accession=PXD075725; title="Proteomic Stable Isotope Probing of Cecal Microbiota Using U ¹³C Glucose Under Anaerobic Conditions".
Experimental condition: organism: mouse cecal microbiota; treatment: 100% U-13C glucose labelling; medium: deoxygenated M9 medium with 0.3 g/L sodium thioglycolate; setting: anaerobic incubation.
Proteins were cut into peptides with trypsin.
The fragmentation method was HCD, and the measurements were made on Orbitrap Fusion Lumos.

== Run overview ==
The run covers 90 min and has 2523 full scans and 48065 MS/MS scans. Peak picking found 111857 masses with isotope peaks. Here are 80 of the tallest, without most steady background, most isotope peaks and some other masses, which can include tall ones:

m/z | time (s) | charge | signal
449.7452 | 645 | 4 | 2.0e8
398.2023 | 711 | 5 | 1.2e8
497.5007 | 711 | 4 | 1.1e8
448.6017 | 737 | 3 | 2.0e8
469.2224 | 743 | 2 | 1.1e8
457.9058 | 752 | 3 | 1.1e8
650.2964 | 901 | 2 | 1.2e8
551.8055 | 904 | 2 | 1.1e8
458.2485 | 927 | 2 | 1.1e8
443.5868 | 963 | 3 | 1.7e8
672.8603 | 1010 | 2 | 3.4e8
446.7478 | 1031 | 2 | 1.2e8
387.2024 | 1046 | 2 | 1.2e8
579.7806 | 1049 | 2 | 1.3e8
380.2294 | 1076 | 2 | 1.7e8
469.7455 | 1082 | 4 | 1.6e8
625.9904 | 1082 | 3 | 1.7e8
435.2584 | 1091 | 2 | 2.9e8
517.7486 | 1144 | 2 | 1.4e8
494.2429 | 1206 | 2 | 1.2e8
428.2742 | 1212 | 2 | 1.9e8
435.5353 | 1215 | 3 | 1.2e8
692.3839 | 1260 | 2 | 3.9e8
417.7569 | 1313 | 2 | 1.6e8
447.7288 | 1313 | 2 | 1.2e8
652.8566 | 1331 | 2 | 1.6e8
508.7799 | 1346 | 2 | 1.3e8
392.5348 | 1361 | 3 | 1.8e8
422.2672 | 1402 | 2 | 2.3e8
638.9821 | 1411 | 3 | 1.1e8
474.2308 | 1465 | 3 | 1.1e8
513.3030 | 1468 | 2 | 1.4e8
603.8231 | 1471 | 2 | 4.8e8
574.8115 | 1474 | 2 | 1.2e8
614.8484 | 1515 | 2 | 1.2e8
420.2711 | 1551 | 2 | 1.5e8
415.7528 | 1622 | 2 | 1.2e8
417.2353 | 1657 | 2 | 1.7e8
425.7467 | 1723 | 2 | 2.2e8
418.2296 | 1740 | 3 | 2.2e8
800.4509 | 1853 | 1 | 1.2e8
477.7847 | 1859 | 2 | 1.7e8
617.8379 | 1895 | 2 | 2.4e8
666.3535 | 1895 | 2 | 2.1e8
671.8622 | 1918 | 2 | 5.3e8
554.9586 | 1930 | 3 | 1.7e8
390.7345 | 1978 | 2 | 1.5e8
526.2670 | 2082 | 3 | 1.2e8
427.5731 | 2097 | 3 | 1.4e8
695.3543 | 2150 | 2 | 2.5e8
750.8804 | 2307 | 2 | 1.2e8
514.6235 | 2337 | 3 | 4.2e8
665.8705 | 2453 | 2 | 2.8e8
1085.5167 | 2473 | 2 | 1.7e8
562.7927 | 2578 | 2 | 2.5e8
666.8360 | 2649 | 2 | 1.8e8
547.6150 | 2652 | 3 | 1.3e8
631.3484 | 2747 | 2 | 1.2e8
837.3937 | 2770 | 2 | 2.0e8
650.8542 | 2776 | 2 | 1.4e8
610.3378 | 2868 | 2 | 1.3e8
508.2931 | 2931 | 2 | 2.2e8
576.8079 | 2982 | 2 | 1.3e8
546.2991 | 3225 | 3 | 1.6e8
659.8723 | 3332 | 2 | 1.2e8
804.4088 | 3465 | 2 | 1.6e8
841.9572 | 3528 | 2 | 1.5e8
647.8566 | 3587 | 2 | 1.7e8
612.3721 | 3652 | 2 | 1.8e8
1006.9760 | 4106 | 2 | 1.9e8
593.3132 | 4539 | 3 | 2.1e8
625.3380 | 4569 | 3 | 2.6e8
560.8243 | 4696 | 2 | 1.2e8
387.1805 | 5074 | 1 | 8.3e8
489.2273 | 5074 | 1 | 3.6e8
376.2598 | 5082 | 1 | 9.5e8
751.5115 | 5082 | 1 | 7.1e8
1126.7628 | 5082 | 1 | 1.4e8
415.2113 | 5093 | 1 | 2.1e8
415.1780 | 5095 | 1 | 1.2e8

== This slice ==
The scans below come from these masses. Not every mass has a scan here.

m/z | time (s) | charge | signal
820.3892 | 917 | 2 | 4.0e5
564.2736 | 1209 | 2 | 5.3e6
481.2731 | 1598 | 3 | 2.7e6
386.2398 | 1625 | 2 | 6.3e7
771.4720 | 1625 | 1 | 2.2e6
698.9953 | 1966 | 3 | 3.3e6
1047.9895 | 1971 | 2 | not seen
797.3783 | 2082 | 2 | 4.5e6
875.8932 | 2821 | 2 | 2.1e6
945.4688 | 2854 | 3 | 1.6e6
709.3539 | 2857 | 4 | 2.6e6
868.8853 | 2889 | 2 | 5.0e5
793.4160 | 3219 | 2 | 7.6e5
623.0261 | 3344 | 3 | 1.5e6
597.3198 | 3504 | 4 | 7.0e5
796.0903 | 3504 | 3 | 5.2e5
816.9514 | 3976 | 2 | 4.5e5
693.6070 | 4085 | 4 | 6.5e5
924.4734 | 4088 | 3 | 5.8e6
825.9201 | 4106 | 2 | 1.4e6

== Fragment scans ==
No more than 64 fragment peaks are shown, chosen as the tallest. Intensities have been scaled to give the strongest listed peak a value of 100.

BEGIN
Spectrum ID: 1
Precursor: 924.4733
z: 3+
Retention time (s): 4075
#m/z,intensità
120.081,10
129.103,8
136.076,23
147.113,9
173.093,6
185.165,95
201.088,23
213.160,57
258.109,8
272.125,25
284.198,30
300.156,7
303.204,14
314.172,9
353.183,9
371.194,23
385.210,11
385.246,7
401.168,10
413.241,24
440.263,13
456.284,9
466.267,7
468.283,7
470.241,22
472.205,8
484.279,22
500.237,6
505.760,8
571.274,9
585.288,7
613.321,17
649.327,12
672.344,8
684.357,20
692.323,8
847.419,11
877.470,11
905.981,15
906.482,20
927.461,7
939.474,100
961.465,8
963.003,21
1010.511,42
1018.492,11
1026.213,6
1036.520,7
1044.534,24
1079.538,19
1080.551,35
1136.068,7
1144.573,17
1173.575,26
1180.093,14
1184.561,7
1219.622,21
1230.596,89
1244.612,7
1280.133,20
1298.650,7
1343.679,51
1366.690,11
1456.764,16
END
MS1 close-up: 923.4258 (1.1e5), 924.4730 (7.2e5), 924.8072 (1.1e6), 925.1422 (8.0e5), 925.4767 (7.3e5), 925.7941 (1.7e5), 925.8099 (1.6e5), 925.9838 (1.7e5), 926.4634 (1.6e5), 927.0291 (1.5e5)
Ranking: {"VIAEAEAYNGPSLIIGYAPC[Carbamidomethyl]ELHGVK": "secure, 99%"}
Peak identities: 129.103 (y1-18), 136.076 (Imm-Y), 147.113 (y1), 173.093 (internal AE-28), 185.165 (a2), 201.088 (internal AE), 213.160 (b2), 272.125 (internal AEA), 284.198 (b3), 303.204 (y3), 314.172 (internal IAE), 385.210 (internal IAEA), 385.246 (a4), 401.168 (internal AEAE), 413.241 (b4), 440.263 (y4), 456.284 (a5), 466.267 (b5-18), 470.241 (y8^2), 484.279 (b5), 505.760 (y9^2), 613.321 (b6), 672.344 (y12^2), 684.357 (b7), 847.419 (b8), 877.470 (y16^2), 905.981 (y17^2), 906.482 (y17^2 isotope), 939.474 (y8), 961.465 (b9), 963.003 (y18^2), 1010.511 (y9), 1018.492 (b10), 1044.534 (y19^2), 1136.068 (y21-17^2), 1144.573 (y21^2), 1173.575 (y10), 1180.093 (y22^2), 1184.561 (b12-18), 1230.596 (y11), 1244.612 (y23^2), 1280.133 (y24^2), 1343.679 (y12), 1456.764 (y13)

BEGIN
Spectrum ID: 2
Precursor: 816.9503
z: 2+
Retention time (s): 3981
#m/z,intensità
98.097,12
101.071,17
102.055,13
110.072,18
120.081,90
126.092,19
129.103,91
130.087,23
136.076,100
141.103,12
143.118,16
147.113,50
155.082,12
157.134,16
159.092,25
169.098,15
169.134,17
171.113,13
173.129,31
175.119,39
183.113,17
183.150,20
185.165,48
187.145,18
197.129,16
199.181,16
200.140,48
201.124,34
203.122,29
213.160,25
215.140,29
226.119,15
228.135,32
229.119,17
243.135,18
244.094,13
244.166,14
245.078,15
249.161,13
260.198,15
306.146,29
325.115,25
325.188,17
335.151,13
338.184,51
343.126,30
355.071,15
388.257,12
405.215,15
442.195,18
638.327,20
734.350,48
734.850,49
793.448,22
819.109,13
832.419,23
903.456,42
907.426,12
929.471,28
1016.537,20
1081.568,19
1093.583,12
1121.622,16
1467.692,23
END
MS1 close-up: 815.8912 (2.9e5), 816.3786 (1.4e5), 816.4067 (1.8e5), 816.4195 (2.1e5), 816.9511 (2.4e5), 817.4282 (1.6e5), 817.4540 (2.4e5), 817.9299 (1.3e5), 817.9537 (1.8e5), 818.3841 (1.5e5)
Ranking: {"NLNGLNTIYEIQLK": "probable, 90%"}
Peak identities: 101.071 (Imm-Q), 102.055 (Imm-E), 129.103 (y1-18), 130.087 (y1-17), 136.076 (Imm-Y), 147.113 (y1), 200.140 (a2), 228.135 (b2), 260.198 (y2), 388.257 (y3), 793.448 (y6), 1121.622 (y9)

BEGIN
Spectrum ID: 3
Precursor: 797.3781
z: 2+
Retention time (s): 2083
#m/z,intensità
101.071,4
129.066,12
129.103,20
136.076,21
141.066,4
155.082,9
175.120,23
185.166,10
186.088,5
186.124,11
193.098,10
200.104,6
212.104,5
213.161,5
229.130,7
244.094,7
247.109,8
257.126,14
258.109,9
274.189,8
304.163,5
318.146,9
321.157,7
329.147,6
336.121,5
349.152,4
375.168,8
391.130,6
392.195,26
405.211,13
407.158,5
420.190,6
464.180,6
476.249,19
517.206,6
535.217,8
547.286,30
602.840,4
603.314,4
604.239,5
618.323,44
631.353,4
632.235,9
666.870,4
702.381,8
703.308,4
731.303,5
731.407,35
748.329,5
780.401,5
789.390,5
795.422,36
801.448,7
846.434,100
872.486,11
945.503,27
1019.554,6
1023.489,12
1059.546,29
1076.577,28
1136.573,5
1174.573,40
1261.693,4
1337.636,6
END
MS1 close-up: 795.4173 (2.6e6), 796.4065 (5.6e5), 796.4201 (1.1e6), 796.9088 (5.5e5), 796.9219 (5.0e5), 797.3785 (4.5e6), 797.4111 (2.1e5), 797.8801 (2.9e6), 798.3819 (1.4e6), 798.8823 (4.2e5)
Ranking: {"AGAGYDNVDLEAATAR": "secure, 98%"}
Peak identities: 101.071 (a2), 129.066 (b2), 136.076 (Imm-Y), 175.120 (y1), 186.088 (internal GAG), 200.104 (b3), 229.130 (y2-17), 257.126 (b4), 329.147 (internal DNV), 336.121 (internal GYD), 349.152 (internal GAGY), 392.195 (a5), 407.158 (internal AGYD), 420.190 (b5), 517.206 (b6-18), 535.217 (b6), 618.323 (y6), 632.235 (b7-17), 731.303 (b8-17), 731.407 (y7), 748.329 (b8), 846.434 (y8), 945.503 (y9), 1059.546 (y10), 1174.573 (y11), 1337.636 (y12)

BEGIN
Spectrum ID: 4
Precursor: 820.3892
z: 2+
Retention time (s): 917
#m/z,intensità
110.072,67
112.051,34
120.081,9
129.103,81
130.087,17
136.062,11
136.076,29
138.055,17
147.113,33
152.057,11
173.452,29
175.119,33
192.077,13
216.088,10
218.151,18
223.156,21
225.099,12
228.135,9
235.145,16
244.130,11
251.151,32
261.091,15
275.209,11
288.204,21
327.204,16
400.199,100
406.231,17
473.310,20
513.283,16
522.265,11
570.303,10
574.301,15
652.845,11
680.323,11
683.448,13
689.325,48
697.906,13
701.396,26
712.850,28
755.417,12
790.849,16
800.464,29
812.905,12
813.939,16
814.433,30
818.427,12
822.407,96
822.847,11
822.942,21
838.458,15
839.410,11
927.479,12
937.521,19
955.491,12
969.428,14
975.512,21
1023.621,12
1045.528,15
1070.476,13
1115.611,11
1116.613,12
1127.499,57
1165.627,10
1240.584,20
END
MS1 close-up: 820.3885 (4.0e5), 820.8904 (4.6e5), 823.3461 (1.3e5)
Ranking: {"YVHLGTGNYNDSTAK": "secure, 99%"}
Peak identities: 110.072 (Imm-H), 129.103 (y1-18), 130.087 (y1-17), 136.076 (Imm-Y), 147.113 (y1), 218.151 (y2), 235.145 (a2), 400.199 (b3), 406.231 (y4), 513.283 (b4), 570.303 (b5), 680.323 (y13-18^2), 689.325 (y13^2), 969.428 (y9), 1070.476 (y10), 1127.499 (y11), 1240.584 (y12)

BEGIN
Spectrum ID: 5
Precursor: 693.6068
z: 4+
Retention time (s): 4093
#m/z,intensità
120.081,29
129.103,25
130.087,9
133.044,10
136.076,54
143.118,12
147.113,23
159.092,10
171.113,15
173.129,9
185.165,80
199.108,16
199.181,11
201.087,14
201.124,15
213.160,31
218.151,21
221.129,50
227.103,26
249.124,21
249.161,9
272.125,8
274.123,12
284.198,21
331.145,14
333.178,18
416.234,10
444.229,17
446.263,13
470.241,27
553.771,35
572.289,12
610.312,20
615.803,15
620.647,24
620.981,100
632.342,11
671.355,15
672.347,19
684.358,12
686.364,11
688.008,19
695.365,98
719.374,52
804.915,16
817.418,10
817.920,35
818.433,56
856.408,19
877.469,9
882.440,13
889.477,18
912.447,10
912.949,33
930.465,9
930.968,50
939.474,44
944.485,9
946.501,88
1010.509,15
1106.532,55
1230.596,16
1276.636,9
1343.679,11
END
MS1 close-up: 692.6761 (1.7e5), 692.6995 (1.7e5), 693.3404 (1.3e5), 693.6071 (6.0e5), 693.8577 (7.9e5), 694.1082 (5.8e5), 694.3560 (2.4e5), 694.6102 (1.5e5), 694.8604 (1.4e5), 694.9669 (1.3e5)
Same neutral mass as scan 1, in a different charge state and at about the same time. Recurring here: that scan's y1, y8, y8^2, y9, y11, y12, y12^2 and y16^2.
Ranking: {"VIAEAEAYNGPSLIIGYAPC[Carbamidomethyl]ELHGVK": "probable, 90%"}
Peak identities: 129.103 (y1-18), 130.087 (y1-17), 133.044 (Imm-C(cam)), 136.076 (Imm-Y), 147.113 (y1), 185.165 (a2), 213.160 (b2), 272.125 (internal AEA), 284.198 (b3), 470.241 (y8^2), 615.803 (y11^2), 672.347 (y12^2), 684.358 (b7), 877.469 (y16^2), 939.474 (y8), 1010.509 (y9), 1230.596 (y11), 1343.679 (y12)

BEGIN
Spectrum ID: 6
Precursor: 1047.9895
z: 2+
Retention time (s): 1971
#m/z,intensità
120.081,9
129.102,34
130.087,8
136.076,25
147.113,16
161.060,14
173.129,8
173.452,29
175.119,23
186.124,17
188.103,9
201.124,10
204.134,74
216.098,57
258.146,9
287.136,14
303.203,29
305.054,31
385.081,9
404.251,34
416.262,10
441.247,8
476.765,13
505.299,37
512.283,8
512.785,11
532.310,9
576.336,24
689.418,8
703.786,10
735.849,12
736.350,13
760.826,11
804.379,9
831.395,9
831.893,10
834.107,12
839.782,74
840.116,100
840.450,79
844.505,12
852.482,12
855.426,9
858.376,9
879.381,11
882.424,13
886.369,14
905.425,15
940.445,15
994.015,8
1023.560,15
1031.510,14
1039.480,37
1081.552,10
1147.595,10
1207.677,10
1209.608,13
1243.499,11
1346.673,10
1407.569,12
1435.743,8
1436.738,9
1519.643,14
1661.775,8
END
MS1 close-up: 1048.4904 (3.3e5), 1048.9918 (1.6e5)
Ranking: {"NTAFGEEHQNDYLATTVGK": "secure, 99%"}
Peak identities: 120.081 (Imm-F), 129.102 (y1-18), 130.087 (y1-17), 136.076 (Imm-Y), 147.113 (y1), 173.129 (internal TV-28), 186.124 (y2-18), 188.103 (a2), 201.124 (internal TV), 204.134 (y2), 216.098 (b2), 258.146 (internal TVG), 287.136 (b3), 303.203 (y3), 404.251 (y4), 505.299 (y5), 576.336 (y6), 689.418 (y7), 703.786 (b12^2), 831.395 (y15^2), 831.893 (y15^2 isotope), 852.482 (y8), 858.376 (a8), 886.369 (b8), 940.445 (y17^2), 1039.480 (precursor-17^2), 1081.552 (y10), 1209.608 (y11), 1243.499 (b11), 1346.673 (y12), 1519.643 (b13), 1661.775 (y15)

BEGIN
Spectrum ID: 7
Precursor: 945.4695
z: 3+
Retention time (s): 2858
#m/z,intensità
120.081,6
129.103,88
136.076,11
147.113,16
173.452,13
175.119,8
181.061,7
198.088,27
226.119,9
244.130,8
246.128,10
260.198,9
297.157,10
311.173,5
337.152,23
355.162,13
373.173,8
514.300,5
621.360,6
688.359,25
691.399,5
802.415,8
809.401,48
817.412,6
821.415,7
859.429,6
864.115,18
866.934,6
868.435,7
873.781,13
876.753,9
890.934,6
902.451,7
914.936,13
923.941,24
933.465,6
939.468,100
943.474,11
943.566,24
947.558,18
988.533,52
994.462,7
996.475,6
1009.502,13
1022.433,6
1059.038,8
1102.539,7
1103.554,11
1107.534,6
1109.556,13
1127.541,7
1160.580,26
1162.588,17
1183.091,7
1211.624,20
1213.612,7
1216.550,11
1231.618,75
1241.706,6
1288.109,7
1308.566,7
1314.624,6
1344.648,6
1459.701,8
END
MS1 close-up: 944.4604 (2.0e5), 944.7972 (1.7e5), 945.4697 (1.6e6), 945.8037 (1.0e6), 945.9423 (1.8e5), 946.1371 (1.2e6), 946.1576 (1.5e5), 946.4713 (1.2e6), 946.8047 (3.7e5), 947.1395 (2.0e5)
Ranking: {"EDKPFTVEGVEIDSKGDPAESTTAAIK": "secure, 99%"}
Peak identities: 120.081 (Imm-F), 129.103 (y1-18), 147.113 (y1), 244.130 (internal DK), 260.198 (y2), 355.162 (b3-18), 373.173 (b3), 688.359 (y14^2), 691.399 (y7), 802.415 (y16^2), 817.412 (b7), 821.415 (y24^3), 864.115 (y25^3), 866.934 (y17^2), 902.451 (y26^3), 914.936 (b17-18^2), 923.941 (b17^2), 939.468 (precursor-18^3), 988.533 (y10), 1009.502 (y20^2), 1059.038 (y21^2), 1102.539 (b10), 1103.554 (y11), 1109.556 (y22^2), 1160.580 (y12), 1183.091 (y23^2), 1231.618 (y24^2), 1288.109 (b25^2), 1459.701 (b13)

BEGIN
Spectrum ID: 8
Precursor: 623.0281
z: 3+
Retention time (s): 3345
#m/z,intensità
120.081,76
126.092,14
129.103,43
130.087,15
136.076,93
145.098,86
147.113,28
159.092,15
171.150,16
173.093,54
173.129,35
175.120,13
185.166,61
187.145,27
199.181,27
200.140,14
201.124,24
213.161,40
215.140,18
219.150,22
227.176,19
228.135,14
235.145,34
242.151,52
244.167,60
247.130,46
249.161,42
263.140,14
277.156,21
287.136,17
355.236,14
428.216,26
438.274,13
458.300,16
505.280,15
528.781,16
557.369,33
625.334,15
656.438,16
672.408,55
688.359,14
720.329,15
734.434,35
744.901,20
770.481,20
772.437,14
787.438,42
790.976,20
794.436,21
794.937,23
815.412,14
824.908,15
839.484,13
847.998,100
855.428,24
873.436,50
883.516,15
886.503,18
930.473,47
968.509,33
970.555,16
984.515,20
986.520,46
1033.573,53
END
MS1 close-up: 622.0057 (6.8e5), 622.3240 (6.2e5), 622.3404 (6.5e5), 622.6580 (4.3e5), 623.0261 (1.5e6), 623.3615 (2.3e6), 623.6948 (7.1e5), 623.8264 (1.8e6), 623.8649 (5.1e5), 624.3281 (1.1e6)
Ranking: {"TANLLREEGLNIVSLPK": "secure, 99%"}
Peak identities: 129.103 (y1-18), 130.087 (y1-17), 145.098 (a2), 147.113 (y1), 173.093 (b2), 244.167 (y2), 287.136 (b3), 656.438 (y6), 734.434 (y13^2), 770.481 (y7), 790.976 (y14^2), 839.484 (y15-17^2), 847.998 (y15^2), 883.516 (y16^2), 984.515 (b9)

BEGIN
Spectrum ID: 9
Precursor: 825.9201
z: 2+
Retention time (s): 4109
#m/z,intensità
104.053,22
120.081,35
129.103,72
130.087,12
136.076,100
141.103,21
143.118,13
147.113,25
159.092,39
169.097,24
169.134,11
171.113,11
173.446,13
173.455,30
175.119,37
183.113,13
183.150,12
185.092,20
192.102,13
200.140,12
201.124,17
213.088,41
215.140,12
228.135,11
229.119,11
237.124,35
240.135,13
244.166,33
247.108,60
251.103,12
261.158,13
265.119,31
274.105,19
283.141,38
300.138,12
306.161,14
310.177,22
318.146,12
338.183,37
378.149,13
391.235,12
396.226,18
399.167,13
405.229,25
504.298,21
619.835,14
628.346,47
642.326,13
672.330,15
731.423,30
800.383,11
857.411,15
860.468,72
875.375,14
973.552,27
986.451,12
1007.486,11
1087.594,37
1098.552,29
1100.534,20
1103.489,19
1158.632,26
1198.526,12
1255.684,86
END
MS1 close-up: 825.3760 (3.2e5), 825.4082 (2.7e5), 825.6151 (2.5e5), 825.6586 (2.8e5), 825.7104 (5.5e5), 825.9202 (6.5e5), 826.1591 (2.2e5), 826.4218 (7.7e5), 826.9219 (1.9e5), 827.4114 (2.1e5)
Ranking: {"YTMPANIENIVVMR": "secure, 99%"}
Peak identities: 104.053 (Imm-M), 136.076 (Imm-Y), 141.103 (internal PA-28), 169.097 (internal PA), 175.119 (y1), 200.140 (internal NI-28), 228.135 (internal NI), 237.124 (a2), 247.108 (b2-18), 265.119 (b2), 283.141 (internal PAN), 300.138 (internal MPA), 306.161 (y2), 378.149 (b3-18), 396.226 (internal PANI), 405.229 (y3), 504.298 (y4), 619.835 (y11-17^2), 628.346 (y11^2), 731.423 (y6), 860.468 (y7), 973.552 (y8), 1087.594 (y9), 1158.632 (y10), 1255.684 (y11)

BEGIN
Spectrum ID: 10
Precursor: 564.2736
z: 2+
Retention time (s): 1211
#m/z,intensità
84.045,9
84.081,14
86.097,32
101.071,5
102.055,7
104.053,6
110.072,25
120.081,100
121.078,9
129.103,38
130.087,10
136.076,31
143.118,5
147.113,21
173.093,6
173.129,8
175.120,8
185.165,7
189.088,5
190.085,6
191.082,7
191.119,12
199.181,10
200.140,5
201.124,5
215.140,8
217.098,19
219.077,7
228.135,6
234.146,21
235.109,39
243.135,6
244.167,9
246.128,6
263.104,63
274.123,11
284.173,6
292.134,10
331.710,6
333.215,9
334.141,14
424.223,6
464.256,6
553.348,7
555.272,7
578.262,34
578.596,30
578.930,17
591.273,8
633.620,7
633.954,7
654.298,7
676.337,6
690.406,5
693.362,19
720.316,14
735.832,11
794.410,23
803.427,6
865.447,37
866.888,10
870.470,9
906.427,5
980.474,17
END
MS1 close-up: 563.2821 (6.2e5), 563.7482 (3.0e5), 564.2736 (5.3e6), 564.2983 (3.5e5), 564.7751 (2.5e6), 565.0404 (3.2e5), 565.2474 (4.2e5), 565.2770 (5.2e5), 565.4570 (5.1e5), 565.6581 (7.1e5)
Ranking: {"FDATQTMVSK": "secure, 99%"}
Peak identities: 84.045 (Imm-Q-17), 84.081 (Imm-K-17), 101.071 (Imm-Q), 104.053 (Imm-M), 120.081 (Imm-F), 129.103 (y1-18), 130.087 (y1-17), 147.113 (y1), 173.093 (internal AT), 234.146 (y2), 235.109 (a2), 263.104 (b2), 333.215 (y3), 334.141 (b3), 424.223 (y8-18^2), 464.256 (y4), 555.272 (precursor-18^2), 676.337 (y6-17), 693.362 (y6), 794.410 (y7), 865.447 (y8), 980.474 (y9)

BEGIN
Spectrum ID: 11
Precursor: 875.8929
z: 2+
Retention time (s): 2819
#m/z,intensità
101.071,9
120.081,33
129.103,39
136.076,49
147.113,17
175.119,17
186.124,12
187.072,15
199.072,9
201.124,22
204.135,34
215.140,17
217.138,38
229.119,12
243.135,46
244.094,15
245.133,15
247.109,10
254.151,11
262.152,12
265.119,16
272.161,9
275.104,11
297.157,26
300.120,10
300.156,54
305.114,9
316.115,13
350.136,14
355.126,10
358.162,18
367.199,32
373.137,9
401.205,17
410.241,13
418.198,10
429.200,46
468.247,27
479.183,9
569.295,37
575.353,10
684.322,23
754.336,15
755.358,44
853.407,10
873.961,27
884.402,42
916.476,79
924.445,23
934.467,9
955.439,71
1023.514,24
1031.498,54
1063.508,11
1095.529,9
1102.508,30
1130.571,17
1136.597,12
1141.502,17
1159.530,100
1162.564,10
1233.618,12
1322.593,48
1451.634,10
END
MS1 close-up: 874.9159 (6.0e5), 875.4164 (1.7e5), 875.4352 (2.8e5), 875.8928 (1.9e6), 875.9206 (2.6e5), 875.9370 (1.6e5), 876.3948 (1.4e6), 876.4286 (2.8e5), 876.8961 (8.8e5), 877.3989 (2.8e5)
Ranking: not identified

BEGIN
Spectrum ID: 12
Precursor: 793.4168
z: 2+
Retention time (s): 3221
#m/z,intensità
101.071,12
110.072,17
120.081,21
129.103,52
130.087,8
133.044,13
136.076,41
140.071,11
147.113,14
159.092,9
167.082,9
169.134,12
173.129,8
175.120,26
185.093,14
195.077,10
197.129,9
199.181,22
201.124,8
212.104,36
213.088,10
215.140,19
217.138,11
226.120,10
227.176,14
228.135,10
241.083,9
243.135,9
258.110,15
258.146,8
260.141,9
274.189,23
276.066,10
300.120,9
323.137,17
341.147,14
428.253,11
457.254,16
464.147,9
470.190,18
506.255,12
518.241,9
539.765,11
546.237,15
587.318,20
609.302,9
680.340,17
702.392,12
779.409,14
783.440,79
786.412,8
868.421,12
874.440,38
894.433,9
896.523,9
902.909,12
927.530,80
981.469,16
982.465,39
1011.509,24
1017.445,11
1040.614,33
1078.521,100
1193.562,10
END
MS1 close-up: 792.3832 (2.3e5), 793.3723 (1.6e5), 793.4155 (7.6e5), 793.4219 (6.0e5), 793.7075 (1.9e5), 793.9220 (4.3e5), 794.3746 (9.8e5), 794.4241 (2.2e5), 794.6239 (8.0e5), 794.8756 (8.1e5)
Ranking: {"LLSTC[Carbamidomethyl]DIPVPTDVR": "probable, 90%"}
Peak identities: 133.044 (Imm-C(cam)), 175.120 (y1), 199.181 (a2), 227.176 (b2), 274.189 (y2), 587.318 (y5), 680.340 (y12^2), 783.440 (y7), 896.523 (y8)

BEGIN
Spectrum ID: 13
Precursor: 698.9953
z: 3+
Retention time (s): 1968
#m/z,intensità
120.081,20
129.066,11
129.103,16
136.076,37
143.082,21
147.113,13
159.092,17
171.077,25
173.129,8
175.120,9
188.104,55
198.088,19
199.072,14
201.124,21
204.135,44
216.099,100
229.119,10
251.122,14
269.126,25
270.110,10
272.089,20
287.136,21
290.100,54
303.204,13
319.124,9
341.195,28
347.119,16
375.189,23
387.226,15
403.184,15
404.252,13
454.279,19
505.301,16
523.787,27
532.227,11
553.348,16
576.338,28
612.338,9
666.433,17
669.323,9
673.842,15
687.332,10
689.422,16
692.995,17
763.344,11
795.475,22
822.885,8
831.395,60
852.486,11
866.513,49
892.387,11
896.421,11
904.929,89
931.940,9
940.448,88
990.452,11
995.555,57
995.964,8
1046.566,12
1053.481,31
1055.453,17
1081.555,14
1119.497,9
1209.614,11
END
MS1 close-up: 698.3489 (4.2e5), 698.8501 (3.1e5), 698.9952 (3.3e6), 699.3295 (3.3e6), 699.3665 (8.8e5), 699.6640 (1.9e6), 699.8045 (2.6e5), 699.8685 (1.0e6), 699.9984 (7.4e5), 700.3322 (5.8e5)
Same neutral mass as scan 6, at another charge and at about the same time. Recurring here: scan 6's y5, y6, y7, y8, y10, y11, y15^2 and y17^2.
Ranking: {"NTAFGEEHQNDYLATTVGK": "secure, 99%"}
Peak identities: 120.081 (Imm-F), 129.103 (y1-18), 136.076 (Imm-Y), 147.113 (y1), 173.129 (internal TV-28), 188.104 (a2), 198.088 (b2-18), 199.072 (b2-17), 201.124 (internal TV), 204.135 (y2), 216.099 (b2), 269.126 (b3-18), 270.110 (b3-17), 287.136 (b3), 303.204 (y3), 387.226 (y4-17), 404.252 (y4), 505.301 (y5), 576.338 (y6), 673.842 (y12^2), 689.422 (y7), 692.995 (precursor-18^3), 822.885 (y15-17^2), 831.395 (y15^2), 852.486 (y8), 896.421 (y16-17^2), 904.929 (y16^2), 931.940 (y17-17^2), 940.448 (y17^2), 1081.555 (y10), 1209.614 (y11)
Probably mixed in: SSDIEAELVIHGK (2+, m/z 699.37): 290.100 (b3), 341.195 (y3), 403.184 (b4), 454.279 (y4), 532.227 (b5), 553.348 (y5), 666.433 (y6), 795.475 (y7), 866.513 (y8), 995.555 (y9)

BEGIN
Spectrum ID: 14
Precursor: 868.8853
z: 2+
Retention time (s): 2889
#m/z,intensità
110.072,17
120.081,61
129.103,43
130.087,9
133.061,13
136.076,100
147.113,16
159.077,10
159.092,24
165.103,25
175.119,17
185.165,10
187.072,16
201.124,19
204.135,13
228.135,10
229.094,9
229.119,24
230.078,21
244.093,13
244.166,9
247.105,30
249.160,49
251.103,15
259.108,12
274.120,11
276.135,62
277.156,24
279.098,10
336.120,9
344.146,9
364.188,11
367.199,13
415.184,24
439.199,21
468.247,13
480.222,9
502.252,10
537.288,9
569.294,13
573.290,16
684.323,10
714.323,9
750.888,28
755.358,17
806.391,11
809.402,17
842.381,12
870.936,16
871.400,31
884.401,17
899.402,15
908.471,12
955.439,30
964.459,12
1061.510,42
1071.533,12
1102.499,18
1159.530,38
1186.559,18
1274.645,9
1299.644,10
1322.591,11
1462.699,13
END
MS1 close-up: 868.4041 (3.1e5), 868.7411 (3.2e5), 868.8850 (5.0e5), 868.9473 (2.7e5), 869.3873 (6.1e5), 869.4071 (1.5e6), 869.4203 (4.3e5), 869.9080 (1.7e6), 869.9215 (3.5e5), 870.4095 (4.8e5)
Ranking: {"ADIDYGFAEADTTYGK": "secure, 99%"}
Peak identities: 120.081 (Imm-F), 129.103 (y1-18), 130.087 (y1-17), 136.076 (Imm-Y), 147.113 (y1), 159.077 (a2), 187.072 (b2), 204.135 (y2), 276.135 (internal GFA), 336.120 (internal DYG), 344.146 (internal DID), 367.199 (y3), 415.184 (b4), 439.199 (internal YGFA), 468.247 (y4), 569.294 (y5), 684.323 (y6), 755.358 (y7), 884.401 (y8), 955.439 (y9), 1102.499 (y10), 1159.530 (y11), 1322.591 (y12)

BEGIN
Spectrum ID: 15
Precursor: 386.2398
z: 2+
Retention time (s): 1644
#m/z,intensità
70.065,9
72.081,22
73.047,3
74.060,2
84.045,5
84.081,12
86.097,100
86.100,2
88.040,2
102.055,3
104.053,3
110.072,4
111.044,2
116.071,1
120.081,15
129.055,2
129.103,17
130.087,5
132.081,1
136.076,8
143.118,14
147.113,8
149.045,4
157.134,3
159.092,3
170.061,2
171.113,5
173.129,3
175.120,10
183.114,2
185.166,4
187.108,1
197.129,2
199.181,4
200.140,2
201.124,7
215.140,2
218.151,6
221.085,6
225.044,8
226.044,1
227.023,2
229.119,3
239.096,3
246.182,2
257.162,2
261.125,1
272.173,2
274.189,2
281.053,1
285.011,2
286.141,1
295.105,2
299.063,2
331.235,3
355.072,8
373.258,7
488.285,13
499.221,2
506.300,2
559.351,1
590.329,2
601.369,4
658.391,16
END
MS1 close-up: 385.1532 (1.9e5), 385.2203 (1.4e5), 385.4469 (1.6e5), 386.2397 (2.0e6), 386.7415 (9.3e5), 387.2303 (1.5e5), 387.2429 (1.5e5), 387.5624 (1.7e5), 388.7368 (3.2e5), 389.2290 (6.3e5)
Ranking: {"LGIDVVR": "secure, 98%"}
Peak identities: 72.081 (Imm-V), 86.097 (Imm-L/I), 88.040 (Imm-D), 143.118 (a2), 171.113 (b2), 175.120 (y1), 201.124 (internal ID-28), 229.119 (internal ID), 257.162 (y2-17), 274.189 (y2), 286.141 (internal GID), 373.258 (y3), 488.285 (y4), 601.369 (y5), 658.391 (y6)

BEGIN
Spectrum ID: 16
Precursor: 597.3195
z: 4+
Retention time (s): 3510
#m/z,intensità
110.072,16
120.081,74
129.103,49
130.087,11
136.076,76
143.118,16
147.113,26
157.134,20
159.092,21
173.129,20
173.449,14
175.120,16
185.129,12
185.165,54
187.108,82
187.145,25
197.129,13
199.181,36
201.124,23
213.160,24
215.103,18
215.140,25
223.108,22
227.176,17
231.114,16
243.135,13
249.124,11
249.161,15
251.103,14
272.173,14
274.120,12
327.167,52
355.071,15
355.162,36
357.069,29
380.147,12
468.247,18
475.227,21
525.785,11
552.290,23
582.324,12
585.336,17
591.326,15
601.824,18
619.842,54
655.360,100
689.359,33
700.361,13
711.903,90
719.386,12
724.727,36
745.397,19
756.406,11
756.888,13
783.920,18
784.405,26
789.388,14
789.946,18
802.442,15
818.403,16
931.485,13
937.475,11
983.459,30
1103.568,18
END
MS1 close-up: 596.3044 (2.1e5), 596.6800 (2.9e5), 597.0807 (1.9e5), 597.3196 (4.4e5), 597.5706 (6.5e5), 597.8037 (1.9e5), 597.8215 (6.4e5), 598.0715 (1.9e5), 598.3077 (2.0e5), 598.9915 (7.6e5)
Ranking: {"DVSRPQTLSSLVTAIDEAKNNK": "probable, 90%"}
Peak identities: 129.103 (y1-18), 130.087 (y1-17), 147.113 (y1), 187.108 (a2), 215.103 (b2), 327.167 (internal PQT), 552.290 (y10^2), 601.824 (y11^2), 719.386 (b14-18^2), 724.727 (y20^3), 745.397 (y14^2), 756.406 (a7), 784.405 (b7), 818.403 (y7), 931.485 (y8), 1103.568 (y10)

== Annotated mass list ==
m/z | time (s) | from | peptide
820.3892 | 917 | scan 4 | YVHLGTGNYNDSTAK
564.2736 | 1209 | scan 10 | FDATQTMVSK
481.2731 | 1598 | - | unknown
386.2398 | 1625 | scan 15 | LGIDVVR
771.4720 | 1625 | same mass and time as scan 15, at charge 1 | LGIDVVR
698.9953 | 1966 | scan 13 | NTAFGEEHQNDYLATTVGK
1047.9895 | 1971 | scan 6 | NTAFGEEHQNDYLATTVGK
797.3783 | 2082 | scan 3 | AGAGYDNVDLEAATAR
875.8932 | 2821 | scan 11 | unknown
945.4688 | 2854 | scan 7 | EDKPFTVEGVEIDSKGDPAESTTAAIK
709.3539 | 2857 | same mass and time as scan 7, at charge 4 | EDKPFTVEGVEIDSKGDPAESTTAAIK
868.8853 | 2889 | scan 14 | ADIDYGFAEADTTYGK
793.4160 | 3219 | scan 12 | LLSTC[Carbamidomethyl]DIPVPTDVR
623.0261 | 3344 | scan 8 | TANLLREEGLNIVSLPK
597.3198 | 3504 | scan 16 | DVSRPQTLSSLVTAIDEAKNNK
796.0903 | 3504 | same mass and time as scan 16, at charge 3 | DVSRPQTLSSLVTAIDEAKNNK
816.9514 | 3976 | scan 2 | NLNGLNTIYEIQLK
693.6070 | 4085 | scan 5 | VIAEAEAYNGPSLIIGYAPC[Carbamidomethyl]ELHGVK
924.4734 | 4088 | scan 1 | VIAEAEAYNGPSLIIGYAPC[Carbamidomethyl]ELHGVK
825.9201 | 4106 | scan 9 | YTMPANIENIVVMR